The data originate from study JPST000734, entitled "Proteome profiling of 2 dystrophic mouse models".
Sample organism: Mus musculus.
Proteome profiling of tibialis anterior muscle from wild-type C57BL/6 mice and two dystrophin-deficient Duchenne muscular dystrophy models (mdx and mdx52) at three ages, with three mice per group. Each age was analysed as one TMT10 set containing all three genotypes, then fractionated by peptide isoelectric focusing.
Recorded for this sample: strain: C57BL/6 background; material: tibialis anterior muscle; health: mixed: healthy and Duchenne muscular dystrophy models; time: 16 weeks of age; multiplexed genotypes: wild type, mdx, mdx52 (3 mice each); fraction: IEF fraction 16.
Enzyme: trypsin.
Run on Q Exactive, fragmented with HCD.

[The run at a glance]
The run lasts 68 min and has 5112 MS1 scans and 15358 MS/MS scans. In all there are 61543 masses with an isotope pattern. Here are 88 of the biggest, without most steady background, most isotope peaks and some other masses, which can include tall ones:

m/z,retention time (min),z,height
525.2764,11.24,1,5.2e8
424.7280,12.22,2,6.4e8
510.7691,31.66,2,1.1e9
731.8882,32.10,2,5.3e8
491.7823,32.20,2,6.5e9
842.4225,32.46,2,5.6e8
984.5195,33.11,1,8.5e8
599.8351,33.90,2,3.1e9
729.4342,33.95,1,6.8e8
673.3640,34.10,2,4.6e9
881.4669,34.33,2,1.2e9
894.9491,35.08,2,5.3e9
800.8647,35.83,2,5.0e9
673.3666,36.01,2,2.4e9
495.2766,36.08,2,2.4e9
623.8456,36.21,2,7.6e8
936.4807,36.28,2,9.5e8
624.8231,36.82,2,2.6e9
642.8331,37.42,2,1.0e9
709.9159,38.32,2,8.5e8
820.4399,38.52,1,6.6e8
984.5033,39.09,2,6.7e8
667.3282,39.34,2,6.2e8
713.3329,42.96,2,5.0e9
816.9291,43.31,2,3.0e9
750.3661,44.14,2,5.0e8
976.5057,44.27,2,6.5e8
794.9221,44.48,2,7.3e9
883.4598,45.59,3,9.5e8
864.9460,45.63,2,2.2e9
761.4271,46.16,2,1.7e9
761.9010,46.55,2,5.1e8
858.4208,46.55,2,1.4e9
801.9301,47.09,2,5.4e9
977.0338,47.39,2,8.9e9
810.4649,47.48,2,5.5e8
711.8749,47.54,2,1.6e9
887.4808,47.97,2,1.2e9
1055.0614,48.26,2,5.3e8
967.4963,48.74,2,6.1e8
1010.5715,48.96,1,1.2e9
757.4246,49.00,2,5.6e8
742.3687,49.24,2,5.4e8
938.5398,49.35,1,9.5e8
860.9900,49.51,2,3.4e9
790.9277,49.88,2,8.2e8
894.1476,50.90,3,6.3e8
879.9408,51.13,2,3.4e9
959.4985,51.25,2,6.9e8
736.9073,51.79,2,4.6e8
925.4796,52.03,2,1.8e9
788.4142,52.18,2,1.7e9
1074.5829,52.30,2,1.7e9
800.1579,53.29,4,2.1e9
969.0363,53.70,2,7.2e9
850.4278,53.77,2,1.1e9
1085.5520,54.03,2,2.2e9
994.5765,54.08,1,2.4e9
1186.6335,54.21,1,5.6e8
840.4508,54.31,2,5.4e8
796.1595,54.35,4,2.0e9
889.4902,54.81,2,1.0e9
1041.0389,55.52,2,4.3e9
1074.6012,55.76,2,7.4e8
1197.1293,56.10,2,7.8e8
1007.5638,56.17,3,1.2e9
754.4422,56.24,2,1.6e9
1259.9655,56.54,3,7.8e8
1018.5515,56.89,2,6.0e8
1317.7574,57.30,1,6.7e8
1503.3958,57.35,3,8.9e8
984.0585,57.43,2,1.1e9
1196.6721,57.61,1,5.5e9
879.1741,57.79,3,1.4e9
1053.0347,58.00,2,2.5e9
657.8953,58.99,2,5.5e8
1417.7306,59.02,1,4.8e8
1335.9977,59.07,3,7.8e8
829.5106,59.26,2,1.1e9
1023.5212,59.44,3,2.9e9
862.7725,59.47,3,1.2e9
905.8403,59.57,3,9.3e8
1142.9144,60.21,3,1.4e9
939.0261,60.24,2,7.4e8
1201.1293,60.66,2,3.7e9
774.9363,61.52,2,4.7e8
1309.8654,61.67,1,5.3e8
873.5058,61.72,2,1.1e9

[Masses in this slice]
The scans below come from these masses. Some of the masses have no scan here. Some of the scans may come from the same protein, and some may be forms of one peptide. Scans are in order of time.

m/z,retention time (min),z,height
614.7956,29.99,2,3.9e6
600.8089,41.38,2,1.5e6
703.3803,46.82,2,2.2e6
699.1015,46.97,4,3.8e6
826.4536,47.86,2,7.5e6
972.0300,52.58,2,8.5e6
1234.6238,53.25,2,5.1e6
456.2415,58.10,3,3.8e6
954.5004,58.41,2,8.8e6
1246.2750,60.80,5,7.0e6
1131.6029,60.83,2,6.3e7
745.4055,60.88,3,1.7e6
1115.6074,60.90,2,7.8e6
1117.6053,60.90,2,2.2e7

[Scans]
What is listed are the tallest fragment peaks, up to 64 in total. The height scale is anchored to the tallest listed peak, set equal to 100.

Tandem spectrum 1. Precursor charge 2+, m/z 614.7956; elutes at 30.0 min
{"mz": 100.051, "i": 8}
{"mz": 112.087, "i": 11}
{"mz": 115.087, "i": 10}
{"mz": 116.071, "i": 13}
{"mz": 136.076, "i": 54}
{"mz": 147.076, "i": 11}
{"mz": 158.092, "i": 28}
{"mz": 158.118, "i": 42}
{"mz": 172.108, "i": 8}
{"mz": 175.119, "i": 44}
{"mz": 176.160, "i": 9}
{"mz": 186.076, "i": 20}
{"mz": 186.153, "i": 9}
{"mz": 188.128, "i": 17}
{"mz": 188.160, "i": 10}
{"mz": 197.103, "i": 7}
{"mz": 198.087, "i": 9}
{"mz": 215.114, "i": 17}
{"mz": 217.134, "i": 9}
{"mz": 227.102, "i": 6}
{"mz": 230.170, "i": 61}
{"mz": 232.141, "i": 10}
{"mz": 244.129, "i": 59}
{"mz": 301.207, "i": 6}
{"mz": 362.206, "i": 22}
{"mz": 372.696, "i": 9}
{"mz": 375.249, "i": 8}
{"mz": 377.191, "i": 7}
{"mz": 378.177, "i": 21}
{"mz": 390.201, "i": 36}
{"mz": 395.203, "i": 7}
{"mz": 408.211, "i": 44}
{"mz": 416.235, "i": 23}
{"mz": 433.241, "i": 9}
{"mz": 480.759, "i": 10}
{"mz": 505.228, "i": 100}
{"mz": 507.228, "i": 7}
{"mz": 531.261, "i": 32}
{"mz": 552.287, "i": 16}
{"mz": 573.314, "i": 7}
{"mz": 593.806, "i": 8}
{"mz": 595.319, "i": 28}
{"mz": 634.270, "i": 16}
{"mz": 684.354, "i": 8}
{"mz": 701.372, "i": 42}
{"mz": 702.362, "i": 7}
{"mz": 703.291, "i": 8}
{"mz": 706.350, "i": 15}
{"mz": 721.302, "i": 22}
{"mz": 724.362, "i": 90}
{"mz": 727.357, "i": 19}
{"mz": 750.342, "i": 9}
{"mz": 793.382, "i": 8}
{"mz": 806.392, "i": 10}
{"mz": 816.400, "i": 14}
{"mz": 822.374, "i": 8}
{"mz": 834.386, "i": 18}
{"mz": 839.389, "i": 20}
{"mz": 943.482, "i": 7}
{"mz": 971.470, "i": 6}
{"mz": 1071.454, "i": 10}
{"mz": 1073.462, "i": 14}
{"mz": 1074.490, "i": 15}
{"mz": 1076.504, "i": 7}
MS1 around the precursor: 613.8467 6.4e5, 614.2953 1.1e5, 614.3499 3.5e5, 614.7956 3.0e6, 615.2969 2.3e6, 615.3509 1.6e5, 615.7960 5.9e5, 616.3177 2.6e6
Top hit: [TMT6plex]-C[Carbamidomethyl]N[Deamidated]ESLYGR
Confidence: 0.99
Alternatives: nothing close
Protein: Four and a half LIM domains protein 3 (Fhl3, Q9R059)
Annotation:
- 175.119: y1
- 232.141: y2
- 395.203: y3
- 595.319: y5
- 724.362: y6
- 839.389: y7
- 390.201: b1
- 505.228: b2
- 634.270: b3
- 721.302: b4
- 834.386: b5
- 158.092: y1-17
- 215.114: y2-17
- 377.191: y3-18
- 378.177: y3-17
- 706.350: y6-18
- 703.291: b4-18
- 362.206: a1
- 806.392: a5
- 112.087: immonium R-17
- 136.076: immonium Y
- 230.170: cleaved tag

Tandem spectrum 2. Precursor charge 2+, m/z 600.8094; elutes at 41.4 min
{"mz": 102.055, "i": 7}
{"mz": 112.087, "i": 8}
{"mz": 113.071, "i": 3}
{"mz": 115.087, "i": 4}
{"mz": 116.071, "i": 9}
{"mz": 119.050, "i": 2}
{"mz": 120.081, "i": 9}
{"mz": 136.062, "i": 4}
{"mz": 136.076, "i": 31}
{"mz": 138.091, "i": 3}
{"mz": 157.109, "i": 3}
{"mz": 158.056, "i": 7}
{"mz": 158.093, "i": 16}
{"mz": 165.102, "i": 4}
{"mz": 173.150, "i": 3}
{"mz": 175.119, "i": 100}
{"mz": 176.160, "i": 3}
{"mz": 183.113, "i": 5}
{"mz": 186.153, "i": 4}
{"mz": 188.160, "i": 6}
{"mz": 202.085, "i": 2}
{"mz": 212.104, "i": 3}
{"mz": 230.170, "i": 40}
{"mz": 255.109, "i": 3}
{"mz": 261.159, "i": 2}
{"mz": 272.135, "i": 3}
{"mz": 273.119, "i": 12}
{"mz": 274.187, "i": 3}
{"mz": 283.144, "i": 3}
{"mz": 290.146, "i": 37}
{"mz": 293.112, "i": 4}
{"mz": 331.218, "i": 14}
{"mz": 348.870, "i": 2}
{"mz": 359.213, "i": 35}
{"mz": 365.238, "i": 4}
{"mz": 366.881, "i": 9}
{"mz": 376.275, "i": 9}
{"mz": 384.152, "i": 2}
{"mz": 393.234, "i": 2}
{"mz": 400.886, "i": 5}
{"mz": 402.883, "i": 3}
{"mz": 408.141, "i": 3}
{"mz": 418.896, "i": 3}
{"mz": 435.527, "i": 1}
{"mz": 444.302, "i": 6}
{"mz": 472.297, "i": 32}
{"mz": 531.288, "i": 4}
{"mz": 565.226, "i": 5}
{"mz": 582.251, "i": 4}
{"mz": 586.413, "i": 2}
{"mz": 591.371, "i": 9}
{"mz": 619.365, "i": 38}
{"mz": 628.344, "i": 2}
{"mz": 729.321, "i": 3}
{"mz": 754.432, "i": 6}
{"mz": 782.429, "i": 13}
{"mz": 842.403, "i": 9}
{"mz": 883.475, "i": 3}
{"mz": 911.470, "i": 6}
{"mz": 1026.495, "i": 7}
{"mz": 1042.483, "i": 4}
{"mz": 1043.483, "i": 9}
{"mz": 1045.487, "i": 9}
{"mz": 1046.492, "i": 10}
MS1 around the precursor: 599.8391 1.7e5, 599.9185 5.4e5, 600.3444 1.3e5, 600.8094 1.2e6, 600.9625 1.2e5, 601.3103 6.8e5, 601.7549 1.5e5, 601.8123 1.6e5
Top hit: [TMT6plex]-ELFYEDR
Confidence: 0.99
Alternatives: nothing close
Protein: Four and a half LIM domains protein 3 (Fhl3, Q9R059)
Annotation:
- 175.119: y1
- 290.146: y2
- 582.251: y4
- 729.321: y5
- 842.403: y6
- 359.213: b1
- 472.297: b2
- 619.365: b3
- 782.429: b4
- 911.470: b5
- 1026.495: b6
- 157.109: y1-18
- 158.093: y1-17
- 272.135: y2-18
- 273.119: y2-17
- 565.226: y4-17
- 331.218: a1
- 444.302: a2
- 591.371: a3
- 754.432: a4
- 883.475: a5
- 261.159: int(LF)
- 293.112: int(YE)
- 408.141: int(YED)
- 102.055: immonium E
- 112.087: immonium R-17
- 120.081: immonium F
- 136.076: immonium Y
- 230.170: cleaved tag

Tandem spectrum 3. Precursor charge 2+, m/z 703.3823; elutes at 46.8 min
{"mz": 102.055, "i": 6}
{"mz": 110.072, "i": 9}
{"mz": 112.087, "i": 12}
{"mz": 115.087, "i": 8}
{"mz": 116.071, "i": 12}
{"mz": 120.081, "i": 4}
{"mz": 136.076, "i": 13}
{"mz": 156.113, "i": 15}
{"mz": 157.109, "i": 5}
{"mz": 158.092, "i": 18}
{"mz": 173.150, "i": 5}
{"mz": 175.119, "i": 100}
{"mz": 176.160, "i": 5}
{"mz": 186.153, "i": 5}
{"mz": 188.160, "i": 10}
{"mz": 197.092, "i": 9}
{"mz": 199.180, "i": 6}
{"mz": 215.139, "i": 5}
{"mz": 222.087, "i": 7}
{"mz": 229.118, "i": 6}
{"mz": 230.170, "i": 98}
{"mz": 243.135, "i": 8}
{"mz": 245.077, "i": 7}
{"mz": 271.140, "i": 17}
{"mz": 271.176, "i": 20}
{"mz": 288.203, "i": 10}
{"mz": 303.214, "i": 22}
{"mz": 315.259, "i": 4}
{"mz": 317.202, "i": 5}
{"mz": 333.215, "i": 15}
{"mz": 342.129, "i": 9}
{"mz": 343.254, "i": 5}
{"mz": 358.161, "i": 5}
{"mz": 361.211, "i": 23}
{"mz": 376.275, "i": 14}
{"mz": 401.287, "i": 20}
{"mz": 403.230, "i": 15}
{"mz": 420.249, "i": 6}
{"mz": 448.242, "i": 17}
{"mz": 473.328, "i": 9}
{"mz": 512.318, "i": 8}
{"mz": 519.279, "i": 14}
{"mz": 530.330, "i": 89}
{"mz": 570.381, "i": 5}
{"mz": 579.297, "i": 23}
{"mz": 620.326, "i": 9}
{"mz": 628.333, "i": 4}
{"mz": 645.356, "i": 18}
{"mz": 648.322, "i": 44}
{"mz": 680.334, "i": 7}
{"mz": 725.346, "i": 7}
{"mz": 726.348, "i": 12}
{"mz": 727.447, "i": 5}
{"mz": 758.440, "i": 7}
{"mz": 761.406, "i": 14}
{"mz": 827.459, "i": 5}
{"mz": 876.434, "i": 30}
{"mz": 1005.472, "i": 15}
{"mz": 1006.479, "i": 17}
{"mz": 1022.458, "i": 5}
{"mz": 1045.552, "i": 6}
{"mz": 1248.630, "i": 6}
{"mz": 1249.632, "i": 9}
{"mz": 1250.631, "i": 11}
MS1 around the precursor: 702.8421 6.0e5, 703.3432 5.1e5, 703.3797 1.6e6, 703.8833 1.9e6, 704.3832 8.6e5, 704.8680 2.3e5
Top hit: [TMT6plex]-MSAEIN[Deamidated]EIIR
Confidence: 0.99
Alternatives: nothing close
Protein: Vinculin (Vcl, Q64727)
Annotation:
- 175.119: y1
- 288.203: y2
- 401.287: y3
- 530.330: y4
- 645.356: y5
- 758.440: y6
- 1045.552: y9
- 361.211: b1
- 448.242: b2
- 519.279: b3
- 648.322: b4
- 761.406: b5
- 876.434: b6
- 1005.472: b7
- 157.109: y1-18
- 158.092: y1-17
- 271.176: y2-17
- 512.318: y4-18
- 628.333: y5-17
- 333.215: a1
- 420.249: a2
- 620.326: a4
- 215.139: int(EI-28)
- 229.118: int(IN[Deamidated])
- 243.135: int(EI)
- 245.077: int(N[Deamidated]E)
- 358.161: int(EIN[Deamidated])
- 102.055: immonium E
- 112.087: immonium R-17
- 230.170: cleaved tag
- 1006.479: b7 M+1

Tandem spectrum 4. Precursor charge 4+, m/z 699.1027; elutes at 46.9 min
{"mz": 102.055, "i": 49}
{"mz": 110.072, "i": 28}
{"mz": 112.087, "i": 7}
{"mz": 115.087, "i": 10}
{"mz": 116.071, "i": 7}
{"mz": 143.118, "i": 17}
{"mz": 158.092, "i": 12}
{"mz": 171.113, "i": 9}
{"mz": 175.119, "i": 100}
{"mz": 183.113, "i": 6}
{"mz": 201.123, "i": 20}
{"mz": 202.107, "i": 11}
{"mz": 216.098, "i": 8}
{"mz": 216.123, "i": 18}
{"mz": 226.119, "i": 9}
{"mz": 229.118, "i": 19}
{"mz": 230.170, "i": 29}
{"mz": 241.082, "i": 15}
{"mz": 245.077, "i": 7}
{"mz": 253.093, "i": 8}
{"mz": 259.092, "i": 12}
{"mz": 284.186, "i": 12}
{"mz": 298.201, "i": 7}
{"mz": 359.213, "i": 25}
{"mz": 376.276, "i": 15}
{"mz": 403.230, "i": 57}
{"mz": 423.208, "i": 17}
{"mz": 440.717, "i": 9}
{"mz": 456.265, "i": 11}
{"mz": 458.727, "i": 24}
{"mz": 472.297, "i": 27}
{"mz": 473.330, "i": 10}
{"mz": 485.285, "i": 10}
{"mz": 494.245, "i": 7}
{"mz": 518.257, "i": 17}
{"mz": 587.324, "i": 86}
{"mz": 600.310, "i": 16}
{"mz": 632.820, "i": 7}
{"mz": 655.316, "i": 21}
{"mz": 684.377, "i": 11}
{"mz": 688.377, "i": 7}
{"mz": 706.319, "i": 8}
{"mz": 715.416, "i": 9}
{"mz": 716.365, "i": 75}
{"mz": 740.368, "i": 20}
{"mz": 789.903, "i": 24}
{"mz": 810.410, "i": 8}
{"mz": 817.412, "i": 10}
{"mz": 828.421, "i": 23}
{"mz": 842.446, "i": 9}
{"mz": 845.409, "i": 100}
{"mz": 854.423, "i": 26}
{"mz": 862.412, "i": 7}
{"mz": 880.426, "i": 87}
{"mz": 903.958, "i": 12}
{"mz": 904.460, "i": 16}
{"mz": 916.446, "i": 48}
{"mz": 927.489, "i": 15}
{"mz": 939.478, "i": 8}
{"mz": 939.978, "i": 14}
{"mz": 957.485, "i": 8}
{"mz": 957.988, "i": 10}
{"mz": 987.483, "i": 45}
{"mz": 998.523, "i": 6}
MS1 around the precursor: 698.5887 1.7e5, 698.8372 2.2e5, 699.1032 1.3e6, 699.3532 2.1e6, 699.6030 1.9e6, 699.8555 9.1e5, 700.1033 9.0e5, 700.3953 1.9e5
Top hit: [TMT6plex]-EIDQ[Deamidated]EAAVEVSQLRDPQHDLDR
Confidence: 0.99
Alternatives: nothing close
Protein: Cytochrome b-c1 complex subunit Rieske, mitochondrial (Uqcrfs1, Q9CR68)
Annotation:
- 175.119: y1
- 403.230: y3
- 518.257: y4
- 655.316: y5
- 880.426: y7
- 440.717: y7(2+)
- 632.820: y10(2+)
- 740.368: y12(2+)
- 789.903: y13(2+)
- 854.423: y14(2+)
- 903.958: y15(2+)
- 939.478: y16(2+)
- 359.213: b1
- 472.297: b2
- 587.324: b3
- 716.365: b4
- 845.409: b5
- 916.446: b6
- 987.483: b7
- 957.485: b15(2+)
- 158.092: y1-17
- 862.412: y7-18
- 817.412: a5
- 143.118: int(AV-28)
- 171.113: int(AV)
- 201.123: int(ID-28)
- 216.098: int(SQ)
- 226.119: int(PQ)
- 229.118: int(ID)
- 241.082: int(Q[Deamidated]E-18)
- 245.077: int(DQ[Deamidated])
- 253.093: int(HD)
- 259.092: int(Q[Deamidated]E)
- 485.285: int(SQLR)
- 706.319: int(PQHDLD)
- 102.055: immonium E
- 110.072: immonium H
- 112.087: immonium R-17
- 230.170: cleaved tag
- 904.460: y15(2+) M+1
- 939.978: y16(2+) M+1
- 957.988: b15(2+) M+1

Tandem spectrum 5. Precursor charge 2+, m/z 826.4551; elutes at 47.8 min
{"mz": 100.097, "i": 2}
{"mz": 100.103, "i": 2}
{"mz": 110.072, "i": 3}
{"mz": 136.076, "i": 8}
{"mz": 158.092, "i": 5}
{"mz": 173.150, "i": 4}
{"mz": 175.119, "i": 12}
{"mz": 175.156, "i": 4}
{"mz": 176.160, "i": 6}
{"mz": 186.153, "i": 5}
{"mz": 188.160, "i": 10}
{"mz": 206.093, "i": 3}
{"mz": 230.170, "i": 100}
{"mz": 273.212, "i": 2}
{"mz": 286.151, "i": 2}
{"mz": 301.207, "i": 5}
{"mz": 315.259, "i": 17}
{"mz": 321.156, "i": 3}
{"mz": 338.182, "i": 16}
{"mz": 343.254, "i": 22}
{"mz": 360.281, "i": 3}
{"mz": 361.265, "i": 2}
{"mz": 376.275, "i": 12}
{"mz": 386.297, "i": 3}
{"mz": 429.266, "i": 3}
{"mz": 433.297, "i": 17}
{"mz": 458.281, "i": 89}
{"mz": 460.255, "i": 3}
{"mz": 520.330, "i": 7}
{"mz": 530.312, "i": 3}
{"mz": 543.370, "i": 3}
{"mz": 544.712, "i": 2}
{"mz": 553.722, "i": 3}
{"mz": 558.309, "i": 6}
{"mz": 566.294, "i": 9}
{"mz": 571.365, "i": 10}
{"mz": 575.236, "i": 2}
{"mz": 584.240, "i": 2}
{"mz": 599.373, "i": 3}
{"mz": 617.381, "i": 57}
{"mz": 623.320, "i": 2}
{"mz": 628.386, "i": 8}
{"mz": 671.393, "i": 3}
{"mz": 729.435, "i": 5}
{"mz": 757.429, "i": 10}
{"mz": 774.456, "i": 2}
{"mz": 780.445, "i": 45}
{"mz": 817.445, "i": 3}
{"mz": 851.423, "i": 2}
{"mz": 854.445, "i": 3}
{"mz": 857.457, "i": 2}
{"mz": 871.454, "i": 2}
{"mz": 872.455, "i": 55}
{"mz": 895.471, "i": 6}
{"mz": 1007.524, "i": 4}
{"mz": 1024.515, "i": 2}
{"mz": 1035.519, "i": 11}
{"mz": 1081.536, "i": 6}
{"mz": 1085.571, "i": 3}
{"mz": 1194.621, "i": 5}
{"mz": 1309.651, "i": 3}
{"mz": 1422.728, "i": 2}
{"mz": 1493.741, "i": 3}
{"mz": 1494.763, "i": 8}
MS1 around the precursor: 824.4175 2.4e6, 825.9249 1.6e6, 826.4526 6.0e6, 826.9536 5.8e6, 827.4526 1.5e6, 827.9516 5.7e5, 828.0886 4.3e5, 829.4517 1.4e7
Top hit: [TMT6plex]-LDLGEDYPSGK[TMT6plex]
Confidence: 0.99
Alternatives: nothing close
Protein: ATP-dependent RNA helicase DHX15 (Dhx15, O35286)
Annotation:
- 376.275: y1
- 433.297: y2
- 520.330: y3
- 617.381: y4
- 780.445: y5
- 895.471: y6
- 1024.515: y7
- 1081.536: y8
- 1194.621: y9
- 1309.651: y10
- 343.254: b1
- 458.281: b2
- 571.365: b3
- 628.386: b4
- 757.429: b5
- 872.455: b6
- 1035.519: b7
- 599.373: y4-18
- 854.445: b6-18
- 315.259: a1
- 543.370: a3
- 729.435: a5
- 1007.524: a7
- 817.445: precursor-18(2+)
- 136.076: immonium Y
- 230.170: cleaved tag

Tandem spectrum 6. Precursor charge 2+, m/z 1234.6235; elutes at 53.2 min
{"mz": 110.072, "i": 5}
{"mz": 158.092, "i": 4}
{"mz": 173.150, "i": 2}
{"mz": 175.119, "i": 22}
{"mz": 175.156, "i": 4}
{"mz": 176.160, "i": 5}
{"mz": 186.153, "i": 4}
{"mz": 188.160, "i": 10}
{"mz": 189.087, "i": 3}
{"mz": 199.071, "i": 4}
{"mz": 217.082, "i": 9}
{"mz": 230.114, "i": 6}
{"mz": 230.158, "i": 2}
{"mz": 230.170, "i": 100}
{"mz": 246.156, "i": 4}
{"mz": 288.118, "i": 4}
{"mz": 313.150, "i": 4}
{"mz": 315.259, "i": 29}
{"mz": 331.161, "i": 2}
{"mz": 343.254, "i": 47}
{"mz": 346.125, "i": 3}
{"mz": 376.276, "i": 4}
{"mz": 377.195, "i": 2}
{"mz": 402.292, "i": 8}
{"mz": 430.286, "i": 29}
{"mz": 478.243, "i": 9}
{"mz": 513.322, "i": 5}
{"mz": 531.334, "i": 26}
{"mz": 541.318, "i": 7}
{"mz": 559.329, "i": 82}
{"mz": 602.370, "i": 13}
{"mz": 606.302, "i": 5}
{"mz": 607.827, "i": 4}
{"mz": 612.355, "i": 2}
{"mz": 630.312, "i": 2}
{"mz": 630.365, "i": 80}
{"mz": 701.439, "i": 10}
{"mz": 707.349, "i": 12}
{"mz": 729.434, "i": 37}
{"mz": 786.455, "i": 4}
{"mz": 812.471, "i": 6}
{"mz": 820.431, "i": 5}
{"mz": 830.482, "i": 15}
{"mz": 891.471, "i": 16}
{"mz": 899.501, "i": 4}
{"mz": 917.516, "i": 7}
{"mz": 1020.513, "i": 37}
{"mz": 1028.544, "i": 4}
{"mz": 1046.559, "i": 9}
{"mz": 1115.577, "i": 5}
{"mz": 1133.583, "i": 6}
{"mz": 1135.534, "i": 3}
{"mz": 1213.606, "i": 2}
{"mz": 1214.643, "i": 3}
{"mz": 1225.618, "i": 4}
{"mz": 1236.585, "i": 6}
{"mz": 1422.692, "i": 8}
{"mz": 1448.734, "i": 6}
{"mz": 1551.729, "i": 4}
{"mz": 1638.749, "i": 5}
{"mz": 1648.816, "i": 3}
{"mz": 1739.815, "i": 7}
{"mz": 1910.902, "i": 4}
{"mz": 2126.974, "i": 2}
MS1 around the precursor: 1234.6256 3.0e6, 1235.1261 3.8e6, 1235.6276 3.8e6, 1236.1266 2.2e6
Top hit: [TMT6plex]-LSEAVTSESVTDEAITQTMAR
Confidence: 0.99
Alternatives: nothing close
Protein: Threonine synthase-like 2 (Thnsl2, Q80W22)
Annotation:
- 175.119: y1
- 246.156: y2
- 377.195: y3
- 478.243: y4
- 606.302: y5
- 707.349: y6
- 820.431: y7
- 891.471: y8
- 1020.513: y9
- 1135.534: y10
- 1236.585: y11
- 1422.692: y13
- 1551.729: y14
- 1638.749: y15
- 1739.815: y16
- 343.254: b1
- 430.286: b2
- 559.329: b3
- 630.365: b4
- 729.434: b5
- 830.482: b6
- 917.516: b7
- 1046.559: b8
- 1133.583: b9
- 1448.734: b12
- 1648.816: b14
- 158.092: y1-17
- 541.318: b3-18
- 612.355: b4-18
- 812.471: b6-18
- 899.501: b7-18
- 1028.544: b8-18
- 1115.577: b9-18
- 1214.643: b10-18
- 315.259: a1
- 402.292: a2
- 531.334: a3
- 602.370: a4
- 701.439: a5
- 1225.618: precursor-18(2+)
- 189.087: int(TS)
- 199.071: int(SE-18)
- 217.082: int(SE)
- 230.114: int(TQ)
- 288.118: int(SEA)
- 313.150: int(TQT-18)
- 331.161: int(TQT)
- 346.125: int(TDE)
- 230.170: cleaved tag

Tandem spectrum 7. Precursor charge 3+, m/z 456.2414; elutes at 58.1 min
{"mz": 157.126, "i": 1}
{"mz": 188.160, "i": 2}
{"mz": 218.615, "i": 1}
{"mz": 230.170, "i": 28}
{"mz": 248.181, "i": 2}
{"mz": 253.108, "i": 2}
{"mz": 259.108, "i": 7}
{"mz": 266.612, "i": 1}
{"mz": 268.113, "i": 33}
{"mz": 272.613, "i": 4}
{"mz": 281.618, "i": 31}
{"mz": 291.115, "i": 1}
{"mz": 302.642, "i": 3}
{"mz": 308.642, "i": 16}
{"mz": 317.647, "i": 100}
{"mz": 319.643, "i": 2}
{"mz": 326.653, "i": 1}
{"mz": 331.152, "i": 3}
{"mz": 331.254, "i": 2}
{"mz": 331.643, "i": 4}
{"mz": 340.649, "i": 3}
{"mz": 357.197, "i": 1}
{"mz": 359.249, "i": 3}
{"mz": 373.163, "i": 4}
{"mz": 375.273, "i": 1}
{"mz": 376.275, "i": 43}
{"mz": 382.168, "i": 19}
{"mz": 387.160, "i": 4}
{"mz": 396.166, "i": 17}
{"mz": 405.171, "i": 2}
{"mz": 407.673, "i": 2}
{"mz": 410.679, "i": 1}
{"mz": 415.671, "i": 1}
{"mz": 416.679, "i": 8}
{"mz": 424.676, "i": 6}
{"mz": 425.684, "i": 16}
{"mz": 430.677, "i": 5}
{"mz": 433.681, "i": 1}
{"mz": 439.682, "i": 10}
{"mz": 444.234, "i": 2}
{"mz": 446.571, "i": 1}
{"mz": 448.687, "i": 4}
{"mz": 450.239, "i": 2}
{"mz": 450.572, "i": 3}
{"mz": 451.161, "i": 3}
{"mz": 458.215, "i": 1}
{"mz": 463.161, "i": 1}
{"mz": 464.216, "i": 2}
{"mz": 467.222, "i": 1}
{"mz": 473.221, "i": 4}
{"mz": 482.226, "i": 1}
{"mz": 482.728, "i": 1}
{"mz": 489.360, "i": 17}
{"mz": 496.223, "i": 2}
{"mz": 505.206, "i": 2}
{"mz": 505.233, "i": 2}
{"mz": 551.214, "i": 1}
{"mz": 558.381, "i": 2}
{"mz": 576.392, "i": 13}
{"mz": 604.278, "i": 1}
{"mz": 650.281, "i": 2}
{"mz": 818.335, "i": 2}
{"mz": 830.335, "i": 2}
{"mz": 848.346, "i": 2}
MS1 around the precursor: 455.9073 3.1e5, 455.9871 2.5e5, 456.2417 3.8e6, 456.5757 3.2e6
Top hit: [TMT6plex]-CCPEESLK[TMT6plex]
Confidence: 0.60
Alternatives: nothing close
Protein: Proteasome activator complex subunit 4 (Psme4, Q5SSW2), if the peptide is right
Annotation:
- 376.275: y1
- 489.360: y2
- 576.392: y3
- 359.249: y1-17
- 558.381: y3-18
- 450.239: precursor-18(3+)
- 450.572: precursor-17(3+)
- 230.170: cleaved tag

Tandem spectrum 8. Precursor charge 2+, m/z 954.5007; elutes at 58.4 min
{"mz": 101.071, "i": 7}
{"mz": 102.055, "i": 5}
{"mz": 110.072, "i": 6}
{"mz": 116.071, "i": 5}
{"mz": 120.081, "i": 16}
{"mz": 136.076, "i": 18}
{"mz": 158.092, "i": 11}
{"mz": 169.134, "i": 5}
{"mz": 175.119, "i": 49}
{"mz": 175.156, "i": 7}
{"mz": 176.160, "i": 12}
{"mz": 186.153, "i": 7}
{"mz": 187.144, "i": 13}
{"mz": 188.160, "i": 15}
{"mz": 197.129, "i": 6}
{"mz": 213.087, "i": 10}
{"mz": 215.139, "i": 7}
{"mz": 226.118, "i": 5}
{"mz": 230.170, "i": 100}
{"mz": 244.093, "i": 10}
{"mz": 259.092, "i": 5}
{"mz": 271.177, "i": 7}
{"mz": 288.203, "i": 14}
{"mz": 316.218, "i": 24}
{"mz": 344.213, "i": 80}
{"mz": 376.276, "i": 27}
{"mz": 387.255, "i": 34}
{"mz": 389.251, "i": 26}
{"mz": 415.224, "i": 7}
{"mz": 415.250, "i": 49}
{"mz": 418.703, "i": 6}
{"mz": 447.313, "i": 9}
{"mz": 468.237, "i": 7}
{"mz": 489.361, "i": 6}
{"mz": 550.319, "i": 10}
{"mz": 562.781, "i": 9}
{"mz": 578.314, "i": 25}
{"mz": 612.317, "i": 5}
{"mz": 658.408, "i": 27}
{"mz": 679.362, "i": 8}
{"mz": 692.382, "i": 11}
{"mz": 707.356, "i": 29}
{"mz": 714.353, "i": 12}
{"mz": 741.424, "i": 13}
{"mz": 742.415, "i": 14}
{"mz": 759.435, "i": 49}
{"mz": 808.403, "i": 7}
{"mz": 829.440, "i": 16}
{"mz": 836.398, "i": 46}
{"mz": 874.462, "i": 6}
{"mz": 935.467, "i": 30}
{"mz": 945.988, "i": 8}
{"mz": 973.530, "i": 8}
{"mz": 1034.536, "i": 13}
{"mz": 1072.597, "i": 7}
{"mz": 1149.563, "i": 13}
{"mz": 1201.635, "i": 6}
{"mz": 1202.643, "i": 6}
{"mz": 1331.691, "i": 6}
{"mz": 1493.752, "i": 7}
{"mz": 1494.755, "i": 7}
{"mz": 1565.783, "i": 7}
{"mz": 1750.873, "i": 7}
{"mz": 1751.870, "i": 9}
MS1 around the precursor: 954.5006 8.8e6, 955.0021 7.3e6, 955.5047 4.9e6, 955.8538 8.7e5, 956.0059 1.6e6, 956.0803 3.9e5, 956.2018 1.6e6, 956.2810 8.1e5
Top hit: [TMT6plex]-NAYEEVVDQLETLR
Confidence: 0.99
Alternatives: nothing close
Protein: a variant or close relative of Myosin-4 (Myh4, Q5SX39)
Annotation:
- 175.119: y1
- 288.203: y2
- 389.251: y3
- 759.435: y6
- 874.462: y7
- 973.530: y8
- 1072.597: y9
- 1201.635: y10
- 1493.752: y12
- 344.213: b1
- 415.250: b2
- 578.314: b3
- 707.356: b4
- 836.398: b5
- 935.467: b6
- 1034.536: b7
- 1149.563: b8
- 158.092: y1-17
- 271.177: y2-17
- 741.424: y6-18
- 742.415: y6-17
- 316.218: a1
- 387.255: a2
- 550.319: a3
- 679.362: a4
- 808.403: a5
- 945.988: precursor-17(2+)
- 187.144: int(TL-28)
- 197.129: int(TL-18)
- 215.139: int(TL)
- 244.093: int(DQ)
- 259.092: int(EE)
- 101.071: immonium Q
- 102.055: immonium E
- 136.076: immonium Y
- 230.170: cleaved tag
- 1202.643: y10 M+1
- 1494.755: y12 M+1

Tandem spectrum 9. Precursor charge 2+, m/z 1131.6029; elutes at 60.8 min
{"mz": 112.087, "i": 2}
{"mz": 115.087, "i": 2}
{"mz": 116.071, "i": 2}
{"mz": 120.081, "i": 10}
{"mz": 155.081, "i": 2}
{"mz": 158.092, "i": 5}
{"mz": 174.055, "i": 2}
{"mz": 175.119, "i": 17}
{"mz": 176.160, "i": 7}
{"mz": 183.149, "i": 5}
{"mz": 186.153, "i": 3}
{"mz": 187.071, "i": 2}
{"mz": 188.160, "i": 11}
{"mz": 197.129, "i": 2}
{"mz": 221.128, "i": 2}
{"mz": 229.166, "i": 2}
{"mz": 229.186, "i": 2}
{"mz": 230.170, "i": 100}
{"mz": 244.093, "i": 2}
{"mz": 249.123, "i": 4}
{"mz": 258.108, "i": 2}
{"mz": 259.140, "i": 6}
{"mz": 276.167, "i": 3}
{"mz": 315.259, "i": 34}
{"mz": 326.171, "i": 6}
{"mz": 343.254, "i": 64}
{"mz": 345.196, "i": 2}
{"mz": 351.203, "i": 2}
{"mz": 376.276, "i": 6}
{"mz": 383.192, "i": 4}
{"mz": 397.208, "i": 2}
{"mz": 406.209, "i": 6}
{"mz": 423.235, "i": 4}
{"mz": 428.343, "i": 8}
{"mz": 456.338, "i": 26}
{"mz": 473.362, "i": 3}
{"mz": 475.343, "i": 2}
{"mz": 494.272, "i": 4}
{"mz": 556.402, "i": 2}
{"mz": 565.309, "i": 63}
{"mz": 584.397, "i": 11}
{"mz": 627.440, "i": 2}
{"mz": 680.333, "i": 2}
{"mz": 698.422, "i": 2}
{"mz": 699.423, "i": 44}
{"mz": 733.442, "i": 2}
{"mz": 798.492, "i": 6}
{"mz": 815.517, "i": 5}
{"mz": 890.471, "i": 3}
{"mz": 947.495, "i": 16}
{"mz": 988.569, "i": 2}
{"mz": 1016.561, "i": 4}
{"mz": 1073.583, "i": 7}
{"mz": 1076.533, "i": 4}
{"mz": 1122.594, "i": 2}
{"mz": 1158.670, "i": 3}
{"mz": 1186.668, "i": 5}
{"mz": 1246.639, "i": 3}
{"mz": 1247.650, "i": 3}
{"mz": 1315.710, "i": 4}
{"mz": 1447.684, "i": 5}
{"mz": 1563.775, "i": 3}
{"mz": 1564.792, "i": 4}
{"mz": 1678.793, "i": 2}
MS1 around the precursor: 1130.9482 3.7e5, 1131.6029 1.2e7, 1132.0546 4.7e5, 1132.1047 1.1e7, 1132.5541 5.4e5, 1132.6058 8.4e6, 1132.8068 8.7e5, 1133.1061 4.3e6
Top hit: [TMT6plex]-LIQDVW[Dioxidation]GIEGPIDAAFTR
Confidence: 0.90
Alternatives: nothing close
Protein: Vitronectin (Vtn, P29788)
Annotation:
- 175.119: y1
- 276.167: y2
- 423.235: y3
- 494.272: y4
- 565.309: y5
- 680.333: y6
- 890.471: y8
- 947.495: y9
- 1076.533: y10
- 1246.639: y12
- 1563.775: y14
- 1678.793: y15
- 343.254: b1
- 456.338: b2
- 584.397: b3
- 699.423: b4
- 798.492: b5
- 1016.561: b6
- 1073.583: b7
- 1186.668: b8
- 1315.710: b9
- 158.092: y1-17
- 259.140: y2-17
- 406.209: y3-17
- 1447.684: y13-17
- 315.259: a1
- 428.343: a2
- 556.402: a3
- 988.569: a6
- 1158.670: a8
- 1122.594: precursor-18(2+)
- 155.081: int(GP)
- 187.071: int(EG)
- 221.128: int(FT-28)
- 244.093: int(QD)
- 249.123: int(FT)
- 258.108: int(DAA)
- 326.171: int(PID)
- 383.192: int(GPID)
- 397.208: int(IEGP)
- 112.087: immonium R-17
- 120.081: immonium F
- 230.170: cleaved tag
- 1247.650: y12 M+1

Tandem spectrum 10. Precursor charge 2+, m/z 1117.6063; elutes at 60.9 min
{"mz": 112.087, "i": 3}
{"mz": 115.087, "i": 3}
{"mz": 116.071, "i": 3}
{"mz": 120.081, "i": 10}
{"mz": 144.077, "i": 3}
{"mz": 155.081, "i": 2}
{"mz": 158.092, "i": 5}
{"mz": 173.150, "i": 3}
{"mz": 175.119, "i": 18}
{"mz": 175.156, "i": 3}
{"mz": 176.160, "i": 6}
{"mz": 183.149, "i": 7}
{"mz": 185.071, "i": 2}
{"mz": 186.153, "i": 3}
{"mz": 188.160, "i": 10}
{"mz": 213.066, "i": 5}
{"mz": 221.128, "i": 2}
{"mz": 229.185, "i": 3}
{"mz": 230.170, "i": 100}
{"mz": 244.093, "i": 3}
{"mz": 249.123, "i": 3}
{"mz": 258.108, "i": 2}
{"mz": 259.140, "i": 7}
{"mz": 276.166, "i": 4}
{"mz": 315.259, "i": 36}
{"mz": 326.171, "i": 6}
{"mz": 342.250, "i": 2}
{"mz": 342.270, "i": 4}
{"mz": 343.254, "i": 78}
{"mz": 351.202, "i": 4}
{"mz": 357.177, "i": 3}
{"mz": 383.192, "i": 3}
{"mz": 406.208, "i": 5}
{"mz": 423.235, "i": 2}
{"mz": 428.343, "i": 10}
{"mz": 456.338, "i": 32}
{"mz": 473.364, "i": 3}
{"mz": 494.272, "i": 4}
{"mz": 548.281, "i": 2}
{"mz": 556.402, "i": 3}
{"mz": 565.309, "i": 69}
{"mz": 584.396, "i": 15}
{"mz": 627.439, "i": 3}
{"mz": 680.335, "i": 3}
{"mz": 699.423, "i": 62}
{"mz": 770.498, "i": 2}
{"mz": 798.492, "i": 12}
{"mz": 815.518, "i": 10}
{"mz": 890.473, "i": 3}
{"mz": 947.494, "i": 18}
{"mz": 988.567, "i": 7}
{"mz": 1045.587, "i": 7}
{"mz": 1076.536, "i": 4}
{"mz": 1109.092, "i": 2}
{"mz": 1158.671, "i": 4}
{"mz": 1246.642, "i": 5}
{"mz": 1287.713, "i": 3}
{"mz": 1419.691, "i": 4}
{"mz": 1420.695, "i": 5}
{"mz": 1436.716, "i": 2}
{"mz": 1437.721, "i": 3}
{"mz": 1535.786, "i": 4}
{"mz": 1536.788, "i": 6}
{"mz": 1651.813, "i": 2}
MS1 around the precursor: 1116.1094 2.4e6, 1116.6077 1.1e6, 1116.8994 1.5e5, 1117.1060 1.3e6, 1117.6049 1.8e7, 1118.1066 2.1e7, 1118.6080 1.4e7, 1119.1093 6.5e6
Relative to scan 9, the neutral mass is about 27.99 Da lighter. Shared peaks include that scan's y3, y4, y5, y6, y8, y9, y10 and y12. Moved by the same mass: that scan's b6 to 988.567, b7 to 1045.587, b8 to 1158.671, b9 to 1287.713, y14 to 1535.786.
Top hit: [TMT6plex]-LIQDVW[Trp->Kynurenin]GIEGPIDAAFTR
Confidence: 0.90
Alternatives: nothing close
Protein: Vitronectin (Vtn, P29788)
Annotation:
- 175.119: y1
- 276.166: y2
- 423.235: y3
- 494.272: y4
- 565.309: y5
- 680.335: y6
- 890.473: y8
- 947.494: y9
- 1076.536: y10
- 1246.642: y12
- 1436.716: y13
- 1535.786: y14
- 343.254: b1
- 456.338: b2
- 584.396: b3
- 699.423: b4
- 798.492: b5
- 988.567: b6
- 1045.587: b7
- 1158.671: b8
- 1287.713: b9
- 158.092: y1-17
- 259.140: y2-17
- 406.208: y3-17
- 548.281: y5-17
- 1419.691: y13-17
- 315.259: a1
- 428.343: a2
- 556.402: a3
- 770.498: a5
- 1109.092: precursor-17(2+)
- 155.081: int(GP)
- 221.128: int(FT-28)
- 244.093: int(QD)
- 249.123: int(FT)
- 258.108: int(DAA)
- 326.171: int(PID)
- 357.177: int(IQD)
- 383.192: int(GPID)
- 112.087: immonium R-17
- 120.081: immonium F
- 230.170: cleaved tag
- 1420.695: y13-17 M+1
- 1437.721: y13 M+1
- 1536.788: y14 M+1

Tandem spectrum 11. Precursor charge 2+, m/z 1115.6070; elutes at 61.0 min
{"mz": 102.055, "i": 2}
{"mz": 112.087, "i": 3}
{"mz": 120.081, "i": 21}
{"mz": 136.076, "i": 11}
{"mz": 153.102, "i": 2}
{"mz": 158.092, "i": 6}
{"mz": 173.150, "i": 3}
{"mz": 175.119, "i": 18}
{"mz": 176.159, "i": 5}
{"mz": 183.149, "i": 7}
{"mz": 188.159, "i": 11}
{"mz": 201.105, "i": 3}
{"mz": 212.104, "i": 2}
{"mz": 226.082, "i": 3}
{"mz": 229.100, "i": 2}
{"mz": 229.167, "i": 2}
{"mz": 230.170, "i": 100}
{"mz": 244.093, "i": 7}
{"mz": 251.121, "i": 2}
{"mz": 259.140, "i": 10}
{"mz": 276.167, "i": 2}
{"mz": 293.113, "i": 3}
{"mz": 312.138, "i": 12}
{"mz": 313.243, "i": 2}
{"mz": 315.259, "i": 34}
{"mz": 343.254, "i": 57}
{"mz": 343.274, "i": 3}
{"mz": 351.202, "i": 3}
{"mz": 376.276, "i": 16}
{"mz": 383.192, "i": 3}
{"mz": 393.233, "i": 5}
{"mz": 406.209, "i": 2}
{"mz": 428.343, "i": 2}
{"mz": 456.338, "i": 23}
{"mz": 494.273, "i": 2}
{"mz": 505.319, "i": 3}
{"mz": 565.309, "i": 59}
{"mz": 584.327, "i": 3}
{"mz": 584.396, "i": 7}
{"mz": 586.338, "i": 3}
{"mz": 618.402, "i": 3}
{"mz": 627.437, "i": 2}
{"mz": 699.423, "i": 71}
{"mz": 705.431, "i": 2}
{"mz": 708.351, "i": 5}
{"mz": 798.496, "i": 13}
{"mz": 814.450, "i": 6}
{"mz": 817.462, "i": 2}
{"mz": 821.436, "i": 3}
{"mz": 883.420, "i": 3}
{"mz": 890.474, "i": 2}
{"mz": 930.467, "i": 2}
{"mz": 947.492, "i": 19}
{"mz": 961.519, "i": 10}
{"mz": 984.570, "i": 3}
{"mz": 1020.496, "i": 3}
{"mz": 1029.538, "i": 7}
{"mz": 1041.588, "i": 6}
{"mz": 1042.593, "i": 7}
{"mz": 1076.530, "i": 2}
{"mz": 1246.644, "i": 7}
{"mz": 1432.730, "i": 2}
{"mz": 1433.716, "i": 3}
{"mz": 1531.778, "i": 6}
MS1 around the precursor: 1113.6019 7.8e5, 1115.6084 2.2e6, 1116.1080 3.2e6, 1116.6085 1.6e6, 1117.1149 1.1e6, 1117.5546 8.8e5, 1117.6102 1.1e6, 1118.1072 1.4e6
Against scan 10, this peptide measures about 4.00 Da lighter. Recurring here: that scan's y1, y2, y4, y5, y8, y9, y10 and y12. Shifted by that mass: scan 10's b6 to 984.570, b7 to 1041.588, y13 to 1432.730, y14 to 1531.778.
Top hit: [TMT6plex]-LIQDVWGIEGPIDAAFTR
Confidence: 0.99
Alternatives: nothing close
Protein: Vitronectin (Vtn, P29788)
Annotation:
- 175.119: y1
- 276.167: y2
- 494.273: y4
- 565.309: y5
- 890.474: y8
- 947.492: y9
- 1076.530: y10
- 1246.644: y12
- 1432.730: y13
- 1531.778: y14
- 343.254: b1
- 456.338: b2
- 584.396: b3
- 699.423: b4
- 798.496: b5
- 984.570: b6
- 1041.588: b7
- 158.092: y1-17
- 259.140: y2-17
- 406.209: y3-17
- 930.467: y9-17
- 708.351: y13-17(2+)
- 315.259: a1
- 428.343: a2
- 244.093: int(QD)
- 383.192: int(GPID)
- 102.055: immonium E
- 112.087: immonium R-17
- 120.081: immonium F
- 230.170: cleaved tag
- 1042.593: b7 M+1

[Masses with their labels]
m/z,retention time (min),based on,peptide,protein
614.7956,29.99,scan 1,[TMT6plex]-C[Carbamidomethyl]N[Deamidated]ESLYGR,Fhl3
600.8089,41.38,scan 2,[TMT6plex]-ELFYEDR,Fhl3
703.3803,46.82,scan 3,[TMT6plex]-MSAEIN[Deamidated]EIIR,Vcl
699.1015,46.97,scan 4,[TMT6plex]-EIDQ[Deamidated]EAAVEVSQLRDPQHDLDR,Uqcrfs1
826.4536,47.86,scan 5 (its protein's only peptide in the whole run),[TMT6plex]-LDLGEDYPSGK[TMT6plex],Dhx15 (rests on one peptide)
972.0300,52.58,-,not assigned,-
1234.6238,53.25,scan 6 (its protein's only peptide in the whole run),[TMT6plex]-LSEAVTSESVTDEAITQTMAR,Thnsl2 (rests on one peptide)
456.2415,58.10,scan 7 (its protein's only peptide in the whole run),[TMT6plex]-CCPEESLK[TMT6plex] (uncertain),"Psme4, if the peptide is right (rests on one peptide)"
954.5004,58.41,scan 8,[TMT6plex]-NAYEEVVDQLETLR,a variant or close relative of Myh4
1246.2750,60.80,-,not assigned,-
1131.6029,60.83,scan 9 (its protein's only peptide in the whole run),[TMT6plex]-LIQDVW[Dioxidation]GIEGPIDAAFTR,Vtn (rests on one peptide)
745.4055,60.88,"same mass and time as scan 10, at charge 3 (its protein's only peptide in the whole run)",[TMT6plex]-LIQDVW[Trp->Kynurenin]GIEGPIDAAFTR,Vtn (rests on one peptide)
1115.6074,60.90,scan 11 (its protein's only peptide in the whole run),[TMT6plex]-LIQDVWGIEGPIDAAFTR,Vtn (rests on one peptide)
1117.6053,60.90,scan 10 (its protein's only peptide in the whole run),[TMT6plex]-LIQDVW[Trp->Kynurenin]GIEGPIDAAFTR,Vtn (rests on one peptide)

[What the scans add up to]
- Scans 1 and 2: 2 peptides of Four and a half LIM domains protein 3 (Fhl3, Q9R059). These scans cover residues 10-17 and 53-59 of its 289 residues.